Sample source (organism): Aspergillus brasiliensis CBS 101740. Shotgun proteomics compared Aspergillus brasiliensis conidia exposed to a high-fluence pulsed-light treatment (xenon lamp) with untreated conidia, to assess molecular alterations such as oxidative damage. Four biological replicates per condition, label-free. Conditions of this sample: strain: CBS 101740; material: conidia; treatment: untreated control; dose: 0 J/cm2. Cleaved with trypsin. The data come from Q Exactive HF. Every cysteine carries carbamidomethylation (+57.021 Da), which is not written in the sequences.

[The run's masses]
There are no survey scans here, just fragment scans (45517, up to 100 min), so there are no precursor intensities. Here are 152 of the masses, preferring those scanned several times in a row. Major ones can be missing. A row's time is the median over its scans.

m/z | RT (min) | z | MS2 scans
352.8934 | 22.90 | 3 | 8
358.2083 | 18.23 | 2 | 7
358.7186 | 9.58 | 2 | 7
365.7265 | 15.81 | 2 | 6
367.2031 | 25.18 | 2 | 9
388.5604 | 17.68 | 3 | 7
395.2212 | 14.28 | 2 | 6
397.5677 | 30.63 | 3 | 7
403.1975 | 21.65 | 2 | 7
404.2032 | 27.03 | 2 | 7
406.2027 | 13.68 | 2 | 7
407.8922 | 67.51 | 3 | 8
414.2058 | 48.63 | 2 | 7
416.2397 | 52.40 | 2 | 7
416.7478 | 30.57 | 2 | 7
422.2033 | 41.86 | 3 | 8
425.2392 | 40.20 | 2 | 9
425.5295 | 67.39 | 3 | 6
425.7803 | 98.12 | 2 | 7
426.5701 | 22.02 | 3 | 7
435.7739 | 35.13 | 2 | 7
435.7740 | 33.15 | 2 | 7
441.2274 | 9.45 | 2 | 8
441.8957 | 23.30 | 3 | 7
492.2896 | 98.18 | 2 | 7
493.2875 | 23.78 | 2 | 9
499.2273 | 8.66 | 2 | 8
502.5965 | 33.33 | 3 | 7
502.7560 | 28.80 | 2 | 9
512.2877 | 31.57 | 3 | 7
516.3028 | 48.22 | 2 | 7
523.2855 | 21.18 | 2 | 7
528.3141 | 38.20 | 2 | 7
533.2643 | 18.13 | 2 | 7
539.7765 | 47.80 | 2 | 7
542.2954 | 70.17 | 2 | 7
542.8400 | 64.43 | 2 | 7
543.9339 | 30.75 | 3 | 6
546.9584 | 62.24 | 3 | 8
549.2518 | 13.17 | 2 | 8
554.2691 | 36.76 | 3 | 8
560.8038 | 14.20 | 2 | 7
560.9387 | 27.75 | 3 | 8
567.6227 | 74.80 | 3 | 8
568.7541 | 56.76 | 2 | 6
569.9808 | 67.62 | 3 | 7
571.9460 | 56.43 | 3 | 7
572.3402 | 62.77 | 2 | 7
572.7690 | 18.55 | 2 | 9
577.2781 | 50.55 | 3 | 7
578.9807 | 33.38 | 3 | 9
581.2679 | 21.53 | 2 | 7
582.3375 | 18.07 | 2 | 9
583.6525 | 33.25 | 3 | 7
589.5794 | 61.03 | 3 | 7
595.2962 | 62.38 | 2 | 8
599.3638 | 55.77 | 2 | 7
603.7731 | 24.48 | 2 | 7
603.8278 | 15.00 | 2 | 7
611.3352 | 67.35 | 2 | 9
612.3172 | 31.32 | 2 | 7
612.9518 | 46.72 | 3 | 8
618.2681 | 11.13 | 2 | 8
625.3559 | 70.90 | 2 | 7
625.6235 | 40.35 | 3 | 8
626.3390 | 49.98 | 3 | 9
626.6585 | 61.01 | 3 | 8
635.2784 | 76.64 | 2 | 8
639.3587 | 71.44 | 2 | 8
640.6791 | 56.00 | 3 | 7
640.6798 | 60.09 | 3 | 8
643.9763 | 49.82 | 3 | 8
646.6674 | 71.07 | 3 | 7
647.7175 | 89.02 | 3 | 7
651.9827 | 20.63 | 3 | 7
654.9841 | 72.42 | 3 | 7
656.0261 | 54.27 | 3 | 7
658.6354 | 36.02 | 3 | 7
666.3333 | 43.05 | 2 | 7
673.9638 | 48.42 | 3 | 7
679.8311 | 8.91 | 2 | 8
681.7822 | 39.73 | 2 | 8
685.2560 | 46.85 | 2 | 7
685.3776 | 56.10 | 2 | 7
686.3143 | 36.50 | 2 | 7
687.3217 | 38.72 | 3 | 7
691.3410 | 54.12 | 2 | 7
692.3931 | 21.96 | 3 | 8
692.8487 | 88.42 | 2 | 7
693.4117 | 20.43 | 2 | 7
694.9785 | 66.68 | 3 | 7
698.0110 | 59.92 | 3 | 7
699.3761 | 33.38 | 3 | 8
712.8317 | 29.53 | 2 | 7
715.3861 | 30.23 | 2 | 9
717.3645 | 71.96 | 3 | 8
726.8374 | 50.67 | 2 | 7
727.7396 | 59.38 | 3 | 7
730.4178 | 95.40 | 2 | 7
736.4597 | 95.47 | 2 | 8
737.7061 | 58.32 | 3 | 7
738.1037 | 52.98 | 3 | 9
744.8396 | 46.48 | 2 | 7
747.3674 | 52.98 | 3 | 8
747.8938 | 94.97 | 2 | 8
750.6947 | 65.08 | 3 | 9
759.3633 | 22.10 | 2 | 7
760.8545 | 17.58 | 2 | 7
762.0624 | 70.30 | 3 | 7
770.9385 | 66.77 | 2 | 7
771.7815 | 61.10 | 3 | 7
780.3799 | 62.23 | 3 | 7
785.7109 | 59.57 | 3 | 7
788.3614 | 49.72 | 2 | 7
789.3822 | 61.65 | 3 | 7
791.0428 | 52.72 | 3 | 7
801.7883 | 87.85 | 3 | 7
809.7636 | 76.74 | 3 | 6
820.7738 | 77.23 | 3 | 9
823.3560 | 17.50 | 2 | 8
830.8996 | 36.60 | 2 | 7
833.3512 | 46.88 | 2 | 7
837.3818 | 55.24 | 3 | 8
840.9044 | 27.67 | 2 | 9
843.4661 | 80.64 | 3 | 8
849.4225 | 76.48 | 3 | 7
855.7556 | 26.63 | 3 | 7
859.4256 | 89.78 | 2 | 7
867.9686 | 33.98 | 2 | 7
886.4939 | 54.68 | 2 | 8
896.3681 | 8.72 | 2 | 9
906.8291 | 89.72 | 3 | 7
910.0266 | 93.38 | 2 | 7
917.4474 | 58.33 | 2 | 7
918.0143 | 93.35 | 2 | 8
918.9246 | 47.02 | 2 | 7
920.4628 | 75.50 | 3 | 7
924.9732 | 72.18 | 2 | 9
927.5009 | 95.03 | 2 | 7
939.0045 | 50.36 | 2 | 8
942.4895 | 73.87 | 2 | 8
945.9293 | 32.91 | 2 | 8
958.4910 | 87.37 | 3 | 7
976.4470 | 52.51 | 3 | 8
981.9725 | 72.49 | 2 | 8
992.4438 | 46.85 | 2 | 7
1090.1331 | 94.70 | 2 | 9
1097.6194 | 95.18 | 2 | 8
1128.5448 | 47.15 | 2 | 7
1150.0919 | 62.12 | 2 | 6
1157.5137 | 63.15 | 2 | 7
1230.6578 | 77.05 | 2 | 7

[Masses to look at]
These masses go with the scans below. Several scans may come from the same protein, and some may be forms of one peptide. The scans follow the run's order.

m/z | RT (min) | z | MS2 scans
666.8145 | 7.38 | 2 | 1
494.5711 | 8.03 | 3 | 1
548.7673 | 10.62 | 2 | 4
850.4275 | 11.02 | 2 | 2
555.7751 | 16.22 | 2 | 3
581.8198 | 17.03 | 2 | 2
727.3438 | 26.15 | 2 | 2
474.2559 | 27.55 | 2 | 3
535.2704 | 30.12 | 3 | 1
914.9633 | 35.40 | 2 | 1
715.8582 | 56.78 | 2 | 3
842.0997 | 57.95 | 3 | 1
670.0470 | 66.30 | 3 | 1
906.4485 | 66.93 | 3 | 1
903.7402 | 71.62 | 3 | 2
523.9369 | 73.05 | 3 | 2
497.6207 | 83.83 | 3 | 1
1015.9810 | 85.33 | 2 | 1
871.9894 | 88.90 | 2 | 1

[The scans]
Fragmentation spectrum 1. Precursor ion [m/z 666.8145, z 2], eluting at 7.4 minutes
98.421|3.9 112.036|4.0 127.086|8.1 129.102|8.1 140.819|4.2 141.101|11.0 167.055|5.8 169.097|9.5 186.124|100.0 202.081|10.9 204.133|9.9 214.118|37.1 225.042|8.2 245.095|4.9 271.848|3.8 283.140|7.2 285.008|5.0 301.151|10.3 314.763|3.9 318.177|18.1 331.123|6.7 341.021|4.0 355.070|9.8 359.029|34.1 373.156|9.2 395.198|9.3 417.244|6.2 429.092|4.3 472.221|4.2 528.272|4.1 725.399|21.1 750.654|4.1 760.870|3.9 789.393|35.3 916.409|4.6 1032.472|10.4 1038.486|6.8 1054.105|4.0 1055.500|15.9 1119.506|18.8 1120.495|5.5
Call: NVSNEPM(ox)QVNGK 99%
Assignments: a2 at 186.124 | b2 at 214.118 | y7 at 789.393 | y10 at 1119.506 | y3 at 318.177 | internal SN at 202.081 | y9 at 1032.472 | b3 at 301.151 | y2 at 204.133 | y7^2+ at 395.198 | internal PM(ox)Q at 373.156 | y1-H2O at 129.102 | b3-H2O at 283.140 | internal SNE at 331.123 | y4 at 417.244 | internal PM(ox) at 245.095 | internal PM(ox)QV at 472.221 | y5-NH3 at 528.272

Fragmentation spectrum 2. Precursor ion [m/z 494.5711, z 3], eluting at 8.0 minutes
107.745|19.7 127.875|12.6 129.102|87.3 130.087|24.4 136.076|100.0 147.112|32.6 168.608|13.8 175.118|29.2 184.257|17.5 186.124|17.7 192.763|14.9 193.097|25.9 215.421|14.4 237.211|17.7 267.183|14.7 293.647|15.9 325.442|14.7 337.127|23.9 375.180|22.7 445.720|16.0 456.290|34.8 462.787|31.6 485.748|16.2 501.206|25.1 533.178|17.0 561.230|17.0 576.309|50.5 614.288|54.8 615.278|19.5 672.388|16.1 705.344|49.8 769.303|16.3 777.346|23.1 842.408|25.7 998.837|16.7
Call: DGGRDLYEGTDRK 90%
Assignments: imm Y at 136.076 | y1-H2O at 129.102 | b6 at 614.288 | y5 at 576.309 | y6 at 705.344 | y1 at 147.112 | b5 at 501.206 | y1-NH3 at 130.087 | b7 at 777.346

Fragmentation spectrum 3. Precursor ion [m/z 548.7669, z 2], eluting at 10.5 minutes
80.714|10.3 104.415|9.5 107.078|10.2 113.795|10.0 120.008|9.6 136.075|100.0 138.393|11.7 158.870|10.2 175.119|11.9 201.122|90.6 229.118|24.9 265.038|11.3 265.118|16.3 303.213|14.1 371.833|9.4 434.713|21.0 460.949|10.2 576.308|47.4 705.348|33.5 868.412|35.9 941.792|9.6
Against scan 2, the neutral mass is about 385.17 Da lighter. Shared peaks include that scan's y5 and y6. Moved by the same mass: scan 2's b6 to 229.118 (b2 here).
Call: DLYEGTDRK 99%
Assignments: imm Y at 136.075 | a2 at 201.122 | y5 at 576.308 | y7 at 868.412 | y6 at 705.348 | b2 at 229.118 | y7^2+ at 434.713 | y2 at 303.213

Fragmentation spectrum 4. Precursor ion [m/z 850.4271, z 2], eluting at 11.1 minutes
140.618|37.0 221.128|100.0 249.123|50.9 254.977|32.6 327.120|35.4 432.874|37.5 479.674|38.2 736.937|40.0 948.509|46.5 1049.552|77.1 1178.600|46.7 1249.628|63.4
Call: TFTTAETTTNANTAKK 90%
Assignments: a2 at 221.128 | y10 at 1049.552 | y12 at 1249.628 | b2 at 249.123 | y11 at 1178.600 | y9 at 948.509

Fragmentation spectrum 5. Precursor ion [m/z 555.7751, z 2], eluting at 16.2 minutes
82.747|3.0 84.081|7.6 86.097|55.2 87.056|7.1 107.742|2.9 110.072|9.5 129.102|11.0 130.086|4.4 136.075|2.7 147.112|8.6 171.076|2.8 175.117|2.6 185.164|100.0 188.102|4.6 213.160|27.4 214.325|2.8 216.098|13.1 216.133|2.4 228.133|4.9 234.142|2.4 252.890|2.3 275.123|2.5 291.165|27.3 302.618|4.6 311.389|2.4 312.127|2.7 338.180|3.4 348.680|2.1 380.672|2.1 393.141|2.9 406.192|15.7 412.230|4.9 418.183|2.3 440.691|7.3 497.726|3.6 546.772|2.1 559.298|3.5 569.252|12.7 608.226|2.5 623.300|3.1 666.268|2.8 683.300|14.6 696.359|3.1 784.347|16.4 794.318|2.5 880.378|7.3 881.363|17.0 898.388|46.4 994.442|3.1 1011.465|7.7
Call: VLNTNYDGSK 99%
Assignments: a2 at 185.164 | imm L/I at 86.097 | y8 at 898.388 | b2 at 213.160 | y3 at 291.165 | y8-NH3 at 881.363 | y7 at 784.347 | y4 at 406.192 | y6 at 683.300 | internal NT at 216.098 | y5 at 569.252 | y1-H2O at 129.102 | y1 at 147.112 | y9 at 1011.465 | imm K-NH3 at 84.081 | y8-H2O^2+ at 440.691 | y8-H2O at 880.378 | imm N at 87.056 | internal LN at 228.133 | internal NT-CO at 188.102 | y1-NH3 at 130.086 | y9-NH3^2+ at 497.726 | y9-NH3 at 994.442 | internal NYD at 393.141 | y6-NH3 at 666.268 | imm Y at 136.075 | y2 at 234.142 | y2-H2O at 216.133 | p-H2O^2+ at 546.772

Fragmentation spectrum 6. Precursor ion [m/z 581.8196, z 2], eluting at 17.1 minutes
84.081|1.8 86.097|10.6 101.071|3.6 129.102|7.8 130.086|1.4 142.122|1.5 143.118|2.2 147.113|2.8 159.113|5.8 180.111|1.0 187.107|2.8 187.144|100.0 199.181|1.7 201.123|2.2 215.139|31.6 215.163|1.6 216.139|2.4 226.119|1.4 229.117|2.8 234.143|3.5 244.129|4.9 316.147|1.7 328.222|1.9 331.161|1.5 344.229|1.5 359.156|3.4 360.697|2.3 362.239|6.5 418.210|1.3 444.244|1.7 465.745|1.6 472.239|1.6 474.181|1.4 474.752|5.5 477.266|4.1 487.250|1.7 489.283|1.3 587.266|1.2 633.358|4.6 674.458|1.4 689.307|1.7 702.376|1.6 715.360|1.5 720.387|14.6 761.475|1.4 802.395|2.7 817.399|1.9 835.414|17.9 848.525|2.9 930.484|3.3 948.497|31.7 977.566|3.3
Call: TILDSGVDKSK 99%
Assignments: a2 at 187.144 | y9 at 948.497 | b2 at 215.139 | y8 at 835.414 | y7 at 720.387 | imm L/I at 86.097 | y1-H2O at 129.102 | y3 at 362.239 | y9^2+ at 474.752 | internal DK at 244.129 | y6 at 633.358 | y4 at 477.266 | y2 at 234.143 | internal DSGV at 359.156 | y9-H2O at 930.484 | y1 at 147.113 | internal LD at 229.117 | y7^2+ at 360.697 | internal LD-CO at 201.123 | b3 at 328.222 | y8-H2O at 817.399 | imm K-NH3 at 84.081 | internal LDS at 316.147 | y9-H2O^2+ at 465.745 | y7-H2O at 702.376 | internal DKS at 331.161 | y3-H2O at 344.229 | y1-NH3 at 130.086 | y8^2+ at 418.210

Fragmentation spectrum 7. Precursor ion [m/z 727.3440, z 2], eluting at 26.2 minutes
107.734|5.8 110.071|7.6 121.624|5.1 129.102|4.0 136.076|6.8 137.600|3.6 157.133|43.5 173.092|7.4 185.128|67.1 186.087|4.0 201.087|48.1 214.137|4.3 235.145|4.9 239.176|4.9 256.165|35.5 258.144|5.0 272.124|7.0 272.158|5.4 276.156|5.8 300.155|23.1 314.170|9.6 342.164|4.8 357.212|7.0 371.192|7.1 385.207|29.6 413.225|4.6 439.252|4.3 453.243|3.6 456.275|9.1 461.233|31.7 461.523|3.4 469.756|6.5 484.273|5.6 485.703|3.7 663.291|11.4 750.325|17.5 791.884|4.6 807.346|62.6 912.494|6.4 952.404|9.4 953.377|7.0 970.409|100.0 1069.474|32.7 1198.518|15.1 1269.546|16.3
Call: ALAEVYGSSDGQEK 99%
Assignments: y9 at 970.409 | b2 at 185.128 | y8 at 807.346 | internal AE at 201.087 | a2 at 157.133 | b3 at 256.165 | y10 at 1069.474 | y4 at 461.233 | b4 at 385.207 | internal AEV at 300.155 | y7 at 750.325 | y12 at 1269.546 | y11 at 1198.518 | y6 at 663.291 | internal LAE at 314.170 | y9-H2O at 952.404 | internal AE-CO at 173.092 | y9-NH3 at 953.377 | a4 at 357.212 | imm Y at 136.076 | y2 at 276.156 | b5 at 484.273 | y2-H2O at 258.144 | internal GQ at 186.087 | y1-H2O at 129.102 | y9^2+ at 485.703

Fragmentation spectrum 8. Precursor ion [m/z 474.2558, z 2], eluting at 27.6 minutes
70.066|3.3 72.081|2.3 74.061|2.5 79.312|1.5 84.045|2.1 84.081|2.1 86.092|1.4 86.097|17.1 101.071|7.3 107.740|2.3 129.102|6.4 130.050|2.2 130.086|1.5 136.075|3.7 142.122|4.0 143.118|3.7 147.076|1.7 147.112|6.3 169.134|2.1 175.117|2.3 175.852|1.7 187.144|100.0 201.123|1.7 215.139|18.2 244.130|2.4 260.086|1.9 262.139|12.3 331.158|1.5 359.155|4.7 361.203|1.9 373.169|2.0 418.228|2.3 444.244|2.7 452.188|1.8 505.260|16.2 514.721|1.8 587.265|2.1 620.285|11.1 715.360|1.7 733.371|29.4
Against scan 6, the neutral mass is about 215.13 Da lighter. Shared peaks include that scan's b2 and y1. Shifted by that mass: scan 6's y4 to 262.139 (y2 here), y6 to 418.228 (y4 here), y7 to 505.260 (y5 here), y8 to 620.285 (y6 here), y9 to 733.371 (y7 here).
Call: TILDSGVDK 99%
Assignments: a2 at 187.144 | y7 at 733.371 | b2 at 215.139 | imm L/I at 86.097 | y5 at 505.260 | y2 at 262.139 | y6 at 620.285 | y1-H2O at 129.102 | y1 at 147.112 | internal DSGV at 359.155 | a1 at 74.061 | y2-H2O at 244.130 | imm V at 72.081 | y4 at 418.228 | imm K-NH3 at 84.081 | internal LDSG at 373.169 | y3 at 361.203 | internal DSG at 260.086 | y7-H2O at 715.360 | y1-NH3 at 130.086

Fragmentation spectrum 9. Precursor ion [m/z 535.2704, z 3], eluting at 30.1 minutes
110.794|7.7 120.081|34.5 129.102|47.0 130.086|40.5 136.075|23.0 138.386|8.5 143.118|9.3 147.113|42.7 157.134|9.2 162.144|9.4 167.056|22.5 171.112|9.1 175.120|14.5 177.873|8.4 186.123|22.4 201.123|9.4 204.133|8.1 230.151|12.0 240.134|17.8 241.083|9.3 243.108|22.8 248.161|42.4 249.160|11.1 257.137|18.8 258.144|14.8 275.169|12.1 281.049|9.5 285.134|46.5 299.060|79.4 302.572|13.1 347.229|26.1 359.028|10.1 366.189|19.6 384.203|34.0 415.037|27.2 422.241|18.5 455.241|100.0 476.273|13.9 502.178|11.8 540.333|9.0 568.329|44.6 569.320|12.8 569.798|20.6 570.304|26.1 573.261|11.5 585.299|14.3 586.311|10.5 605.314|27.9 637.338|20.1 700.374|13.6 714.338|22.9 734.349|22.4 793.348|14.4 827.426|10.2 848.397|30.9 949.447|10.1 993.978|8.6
Call: HFVALSTNEEEVTK 99%
Assignments: b4 at 455.241 | y1-H2O at 129.102 | b2 at 285.134 | b5 at 568.329 | y1 at 147.113 | y2 at 248.161 | y1-NH3 at 130.086 | imm F at 120.081 | b3 at 384.203 | y7 at 848.397 | y5 at 605.314 | y3 at 347.229 | y6 at 734.349 | b6-H2O at 637.338 | b3-H2O at 366.189 | a2 at 257.137 | y4 at 476.273 | y2-H2O at 230.151 | internal NEEE at 502.178 | y8 at 949.447 | internal LS at 201.123 | internal VA-CO at 143.118 | internal VA at 171.112 | a5 at 540.333

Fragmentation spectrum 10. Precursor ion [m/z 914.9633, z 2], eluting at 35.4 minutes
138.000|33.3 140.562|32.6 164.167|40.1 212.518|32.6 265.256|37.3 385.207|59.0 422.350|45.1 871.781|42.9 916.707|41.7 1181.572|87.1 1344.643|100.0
Call: ALAEVYGSSDGQEKFVK via the M+1 peak 60%; none of these 40%
Assignments: y12 at 1344.643 | y11 at 1181.572 | b4 at 385.207

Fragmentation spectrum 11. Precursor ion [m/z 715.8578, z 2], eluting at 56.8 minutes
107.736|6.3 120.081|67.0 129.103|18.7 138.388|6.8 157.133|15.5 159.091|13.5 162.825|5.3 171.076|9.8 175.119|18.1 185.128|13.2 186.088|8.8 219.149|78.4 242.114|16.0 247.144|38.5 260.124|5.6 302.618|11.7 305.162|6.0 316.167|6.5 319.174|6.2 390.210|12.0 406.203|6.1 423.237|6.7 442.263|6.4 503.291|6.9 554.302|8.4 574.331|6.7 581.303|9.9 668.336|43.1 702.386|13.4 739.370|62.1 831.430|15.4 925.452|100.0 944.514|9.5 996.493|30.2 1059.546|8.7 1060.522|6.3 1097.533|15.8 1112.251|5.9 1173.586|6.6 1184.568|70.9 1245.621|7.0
Call: FVSTAWASASTFR 99%
Assignments: y8 at 925.452 | a2 at 219.149 | y11 at 1184.568 | imm F at 120.081 | y7 at 739.370 | y6 at 668.336 | b2 at 247.144 | y9 at 996.493 | y1 at 175.119 | internal STA-H2O at 242.114 | y10 at 1097.533 | imm W at 159.091 | y5 at 581.303 | y3 at 423.237 | b3-H2O at 316.167 | y2-NH3 at 305.162 | internal STA at 260.124

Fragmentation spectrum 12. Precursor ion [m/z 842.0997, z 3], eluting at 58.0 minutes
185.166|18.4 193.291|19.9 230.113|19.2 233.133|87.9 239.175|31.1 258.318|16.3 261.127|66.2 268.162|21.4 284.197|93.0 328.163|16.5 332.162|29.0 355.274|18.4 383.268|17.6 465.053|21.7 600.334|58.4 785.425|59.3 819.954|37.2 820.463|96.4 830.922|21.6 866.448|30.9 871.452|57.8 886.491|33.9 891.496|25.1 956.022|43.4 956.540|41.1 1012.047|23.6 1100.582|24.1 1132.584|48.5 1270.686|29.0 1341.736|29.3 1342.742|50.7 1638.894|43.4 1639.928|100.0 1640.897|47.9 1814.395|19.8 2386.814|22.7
Call: M(ox)LASNFLAQSEALM(ox)VGKTPEQVK 90%
Assignments: a2 at 233.133 | b2 at 261.127 | y5 at 600.334 | y10 at 1132.584 | y8 at 886.491 | y16^2+ at 866.448 | b3 at 332.162 | y15^2+ at 830.922 | b3-CH4SO at 268.162
Further peaks fit a co-eluting peptide: VAIVTQGTLPTVAATVKPNGEVEVK/3 at m/z 841.15, with b3 at 284.197 | y12 at 1270.686 | y13 at 1341.736 | y16 at 1638.894

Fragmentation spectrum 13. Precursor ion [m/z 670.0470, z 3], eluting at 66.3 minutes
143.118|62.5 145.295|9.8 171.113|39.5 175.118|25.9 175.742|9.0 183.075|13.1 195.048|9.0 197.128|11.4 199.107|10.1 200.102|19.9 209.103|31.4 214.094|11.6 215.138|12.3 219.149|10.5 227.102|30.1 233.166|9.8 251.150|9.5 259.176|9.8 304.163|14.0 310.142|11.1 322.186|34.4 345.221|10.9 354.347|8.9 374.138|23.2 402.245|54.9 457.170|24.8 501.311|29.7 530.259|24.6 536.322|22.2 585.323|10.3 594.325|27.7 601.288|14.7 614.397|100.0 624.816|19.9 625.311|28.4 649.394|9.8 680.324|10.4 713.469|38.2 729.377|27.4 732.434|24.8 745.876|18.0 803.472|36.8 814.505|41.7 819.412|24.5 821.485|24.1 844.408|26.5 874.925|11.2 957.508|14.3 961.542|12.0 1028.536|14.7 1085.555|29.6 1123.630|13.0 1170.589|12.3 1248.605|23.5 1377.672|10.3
Call: AHLLTLTAPEM(ox)TVLVGGLR 99%
Assignments: y6 at 614.397 | y4 at 402.245 | y8 at 814.505 | y7 at 713.469 | b8-H2O at 803.472 | b3 at 322.186 | b2 at 209.103 | internal PE at 227.102 | y5 at 501.311 | y11^2+ at 594.325 | y1 at 175.118 | b7-H2O at 732.434 | b8 at 821.485 | internal PEM(ox) at 374.138 | b5 at 536.322 | internal LT at 215.138 | y9 at 961.542 | internal LT-H2O at 197.128 | y3 at 345.221 | y11-H2O^2+ at 585.323 | internal PE-CO at 199.107 | b6 at 649.394 | internal HL at 251.150
Further peaks fit a co-eluting peptide: GLAQFLEYGAIDKAPEER/3 at m/z 669.68, with b2 at 171.113 | y2 at 304.163 | y5 at 601.288 | y7 at 844.408 | y9 at 1028.536 | y10 at 1085.555

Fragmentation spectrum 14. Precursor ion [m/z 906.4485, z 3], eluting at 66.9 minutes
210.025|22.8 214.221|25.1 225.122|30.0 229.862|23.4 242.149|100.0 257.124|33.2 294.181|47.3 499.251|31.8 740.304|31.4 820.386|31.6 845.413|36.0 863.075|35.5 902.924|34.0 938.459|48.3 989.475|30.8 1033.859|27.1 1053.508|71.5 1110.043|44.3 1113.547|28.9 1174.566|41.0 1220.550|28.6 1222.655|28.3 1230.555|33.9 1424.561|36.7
Call: IQQELETADAGSDHDASTSGLLLAFK 90%
Assignments: b2 at 242.149 | y21^2+ at 1053.508 | y19^2+ at 938.459 | y2 at 294.181 | y22^2+ at 1110.043 | y23^2+ at 1174.566 | y17^2+ at 845.413 | internal QQ at 257.124 | b4 at 499.251 | b2-NH3 at 225.122 | y12 at 1222.655

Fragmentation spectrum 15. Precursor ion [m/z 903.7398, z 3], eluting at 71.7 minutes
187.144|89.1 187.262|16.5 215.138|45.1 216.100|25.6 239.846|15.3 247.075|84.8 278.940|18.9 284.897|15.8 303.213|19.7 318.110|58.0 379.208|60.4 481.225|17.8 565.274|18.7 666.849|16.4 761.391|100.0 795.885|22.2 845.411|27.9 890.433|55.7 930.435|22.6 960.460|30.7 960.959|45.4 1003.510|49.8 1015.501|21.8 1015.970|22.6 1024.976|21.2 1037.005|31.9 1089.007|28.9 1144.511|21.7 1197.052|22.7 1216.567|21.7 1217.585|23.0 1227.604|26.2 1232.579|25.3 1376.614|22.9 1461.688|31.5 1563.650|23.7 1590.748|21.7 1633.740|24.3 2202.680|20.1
Call: MDASQEQTEVESFSHLEPVADGFR 99%
Assignments: y7 at 761.391 | b2 at 247.075 | y3 at 379.208 | b3 at 318.110 | y8 at 890.433 | y9 at 1003.510 | y17^2+ isotope at 960.959 | y17^2+ at 960.460 | y19^2+ at 1089.007 | y15^2+ at 845.411 | y11 at 1227.604 | y18-NH3^2+ at 1015.970 | y14^2+ at 795.885 | y20-NH3^2+ at 1144.511 | y14 at 1590.748 | y5 at 565.274

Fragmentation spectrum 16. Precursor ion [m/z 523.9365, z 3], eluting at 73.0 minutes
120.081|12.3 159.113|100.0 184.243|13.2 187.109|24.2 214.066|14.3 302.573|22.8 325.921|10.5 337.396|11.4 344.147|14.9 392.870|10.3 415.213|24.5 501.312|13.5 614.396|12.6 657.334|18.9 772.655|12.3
Call: SVVEDVNAVLEHMK 60%; none of these 40%
Assignments: a2 at 159.113 | b4 at 415.213 | b2 at 187.109 | y5 at 657.334 | internal VED at 344.147

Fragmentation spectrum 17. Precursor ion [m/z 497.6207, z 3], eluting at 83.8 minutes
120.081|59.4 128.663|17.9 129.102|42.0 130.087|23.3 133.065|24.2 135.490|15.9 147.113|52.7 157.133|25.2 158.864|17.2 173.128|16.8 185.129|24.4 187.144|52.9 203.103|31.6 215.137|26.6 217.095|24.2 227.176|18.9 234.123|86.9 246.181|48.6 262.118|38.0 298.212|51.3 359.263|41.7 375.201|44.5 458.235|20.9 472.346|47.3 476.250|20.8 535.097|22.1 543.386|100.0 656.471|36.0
Call: NFLTEETLALLVK 99%
Assignments: y5 at 543.386 | a2 at 234.123 | imm F at 120.081 | internal LT-CO at 187.144 | y1 at 147.113 | internal LAL at 298.212 | y2 at 246.181 | y4 at 472.346 | b3 at 375.201 | y1-H2O at 129.102 | y3 at 359.263 | b2 at 262.118 | y6 at 656.471 | internal LT at 215.137 | internal LA-CO at 157.133 | internal LA at 185.129 | y1-NH3 at 130.087 | b4-H2O at 458.235 | b4 at 476.250 | internal LL at 227.176

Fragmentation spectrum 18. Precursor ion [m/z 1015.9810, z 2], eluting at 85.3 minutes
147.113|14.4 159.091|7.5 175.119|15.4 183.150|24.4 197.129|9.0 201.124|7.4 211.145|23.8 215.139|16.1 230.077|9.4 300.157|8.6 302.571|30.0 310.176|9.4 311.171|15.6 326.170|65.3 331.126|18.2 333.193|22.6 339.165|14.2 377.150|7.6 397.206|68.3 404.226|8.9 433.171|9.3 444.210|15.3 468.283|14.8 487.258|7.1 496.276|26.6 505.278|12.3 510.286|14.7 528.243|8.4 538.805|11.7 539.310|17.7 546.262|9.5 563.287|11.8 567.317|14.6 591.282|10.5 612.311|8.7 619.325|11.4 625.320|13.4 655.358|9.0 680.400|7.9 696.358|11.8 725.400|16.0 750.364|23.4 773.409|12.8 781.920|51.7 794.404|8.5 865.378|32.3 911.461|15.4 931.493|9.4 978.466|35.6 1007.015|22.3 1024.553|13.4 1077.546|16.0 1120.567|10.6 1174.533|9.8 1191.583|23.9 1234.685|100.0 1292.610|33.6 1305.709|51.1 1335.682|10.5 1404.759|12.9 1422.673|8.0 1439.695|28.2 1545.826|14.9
Call: LTNDFFTNVLDMNTAWK via the M+1 peak 85%; none of these 15%
Assignments: y8 at 978.466 | y11 at 1292.610 | y7 at 865.378 | y12 at 1439.695 | y10 at 1191.583 | y6 at 750.364 | y2 at 333.193 | internal TND at 331.126 | b2 at 215.139 | y9 at 1077.546 | b3-H2O at 311.171 | b4 at 444.210 | y1 at 147.113 | y4 at 505.278 | y5 at 619.325 | b5 at 591.282 | y10-NH3 at 1174.533 | b2-H2O at 197.129 | y3 at 404.226 | y12-NH3 at 1422.673 | imm W at 159.091 | y4-H2O at 487.258

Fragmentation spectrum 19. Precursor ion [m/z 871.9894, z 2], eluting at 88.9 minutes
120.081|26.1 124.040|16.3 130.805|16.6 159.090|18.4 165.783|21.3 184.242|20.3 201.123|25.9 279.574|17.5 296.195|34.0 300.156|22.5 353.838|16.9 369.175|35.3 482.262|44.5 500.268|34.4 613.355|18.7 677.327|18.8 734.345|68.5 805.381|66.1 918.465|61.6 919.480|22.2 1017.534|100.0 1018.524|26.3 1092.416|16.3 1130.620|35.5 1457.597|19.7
Call: ISLADLIVLAGCAAVEK 99%
Assignments: y10 at 1017.534 | y7 at 734.345 | y8 at 805.381 | y9 at 918.465 | b5-H2O at 482.262 | y11 at 1130.620 | b5 at 500.268 | b3-H2O at 296.195 | b2 at 201.123 | internal LAD at 300.156 | y6 at 677.327 | b6 at 613.355

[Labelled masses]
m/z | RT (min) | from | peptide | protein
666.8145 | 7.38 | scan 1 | NVSNEPM(ox)QVNGK | Glucose-6-phosphate isomerase (A0A1L9UJF7)
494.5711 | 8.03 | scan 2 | DGGRDLYEGTDRK | katG
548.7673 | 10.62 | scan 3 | DLYEGTDRK | katG
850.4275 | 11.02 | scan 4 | TFTTAETTTNANTAKK | Glucose-6-phosphate isomerase (A0A1L9UJF7)
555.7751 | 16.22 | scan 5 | VLNTNYDGSK | katG
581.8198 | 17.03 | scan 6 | TILDSGVDKSK | katG
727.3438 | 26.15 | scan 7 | ALAEVYGSSDGQEK | katG
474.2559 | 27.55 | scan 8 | TILDSGVDK | katG
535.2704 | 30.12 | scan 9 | HFVALSTNEEEVTK | Glucose-6-phosphate isomerase (A0A1L9UJF7)
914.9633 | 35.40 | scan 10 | ALAEVYGSSDGQEKFVK via the M+1 peak (uncertain) | katG, if the peptide is right
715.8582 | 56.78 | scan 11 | FVSTAWASASTFR | katG
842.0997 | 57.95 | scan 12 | M(ox)LASNFLAQSEALM(ox)VGKTPEQVK | Glucose-6-phosphate isomerase (A0A1L9UJF7)
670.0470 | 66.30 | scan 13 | AHLLTLTAPEM(ox)TVLVGGLR | katG
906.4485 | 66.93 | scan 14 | IQQELETADAGSDHDASTSGLLLAFK | Glucose-6-phosphate isomerase (A0A1L9UJF7)
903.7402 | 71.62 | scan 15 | MDASQEQTEVESFSHLEPVADGFR | katG
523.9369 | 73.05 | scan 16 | SVVEDVNAVLEHMK (uncertain) | Glucose-6-phosphate isomerase (A0A1L9UJF7), if the peptide is right
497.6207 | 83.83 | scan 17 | NFLTEETLALLVK | Glucose-6-phosphate isomerase (A0A1L9UJF7)
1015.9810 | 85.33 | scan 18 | LTNDFFTNVLDMNTAWK via the M+1 peak | katG
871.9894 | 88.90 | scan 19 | ISLADLIVLAGCAAVEK | katG

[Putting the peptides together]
- Scans 1, 4, 9, 12, 14 and 17: 6 peptides of Glucose-6-phosphate isomerase (ASPBRDRAFT_43188, A0A1L9UJF7). These scans cover residues 63-75, 110-121, 217-232, 247-260, 429-451 and 522-547 of its 553 residues. Scan 16 may belong here too.
- Scans 2, 3, 5, 6, 7, 8, 11, 13, 15, 18 and 19: 11 peptides of Catalase-peroxidase (katG, A0A1L9UU10). These scans cover residues 473-496, 550-566, 584-607, 626-654, 665-681, 684-696 and 719-732 of its 763 residues. Scan 10 may belong here too.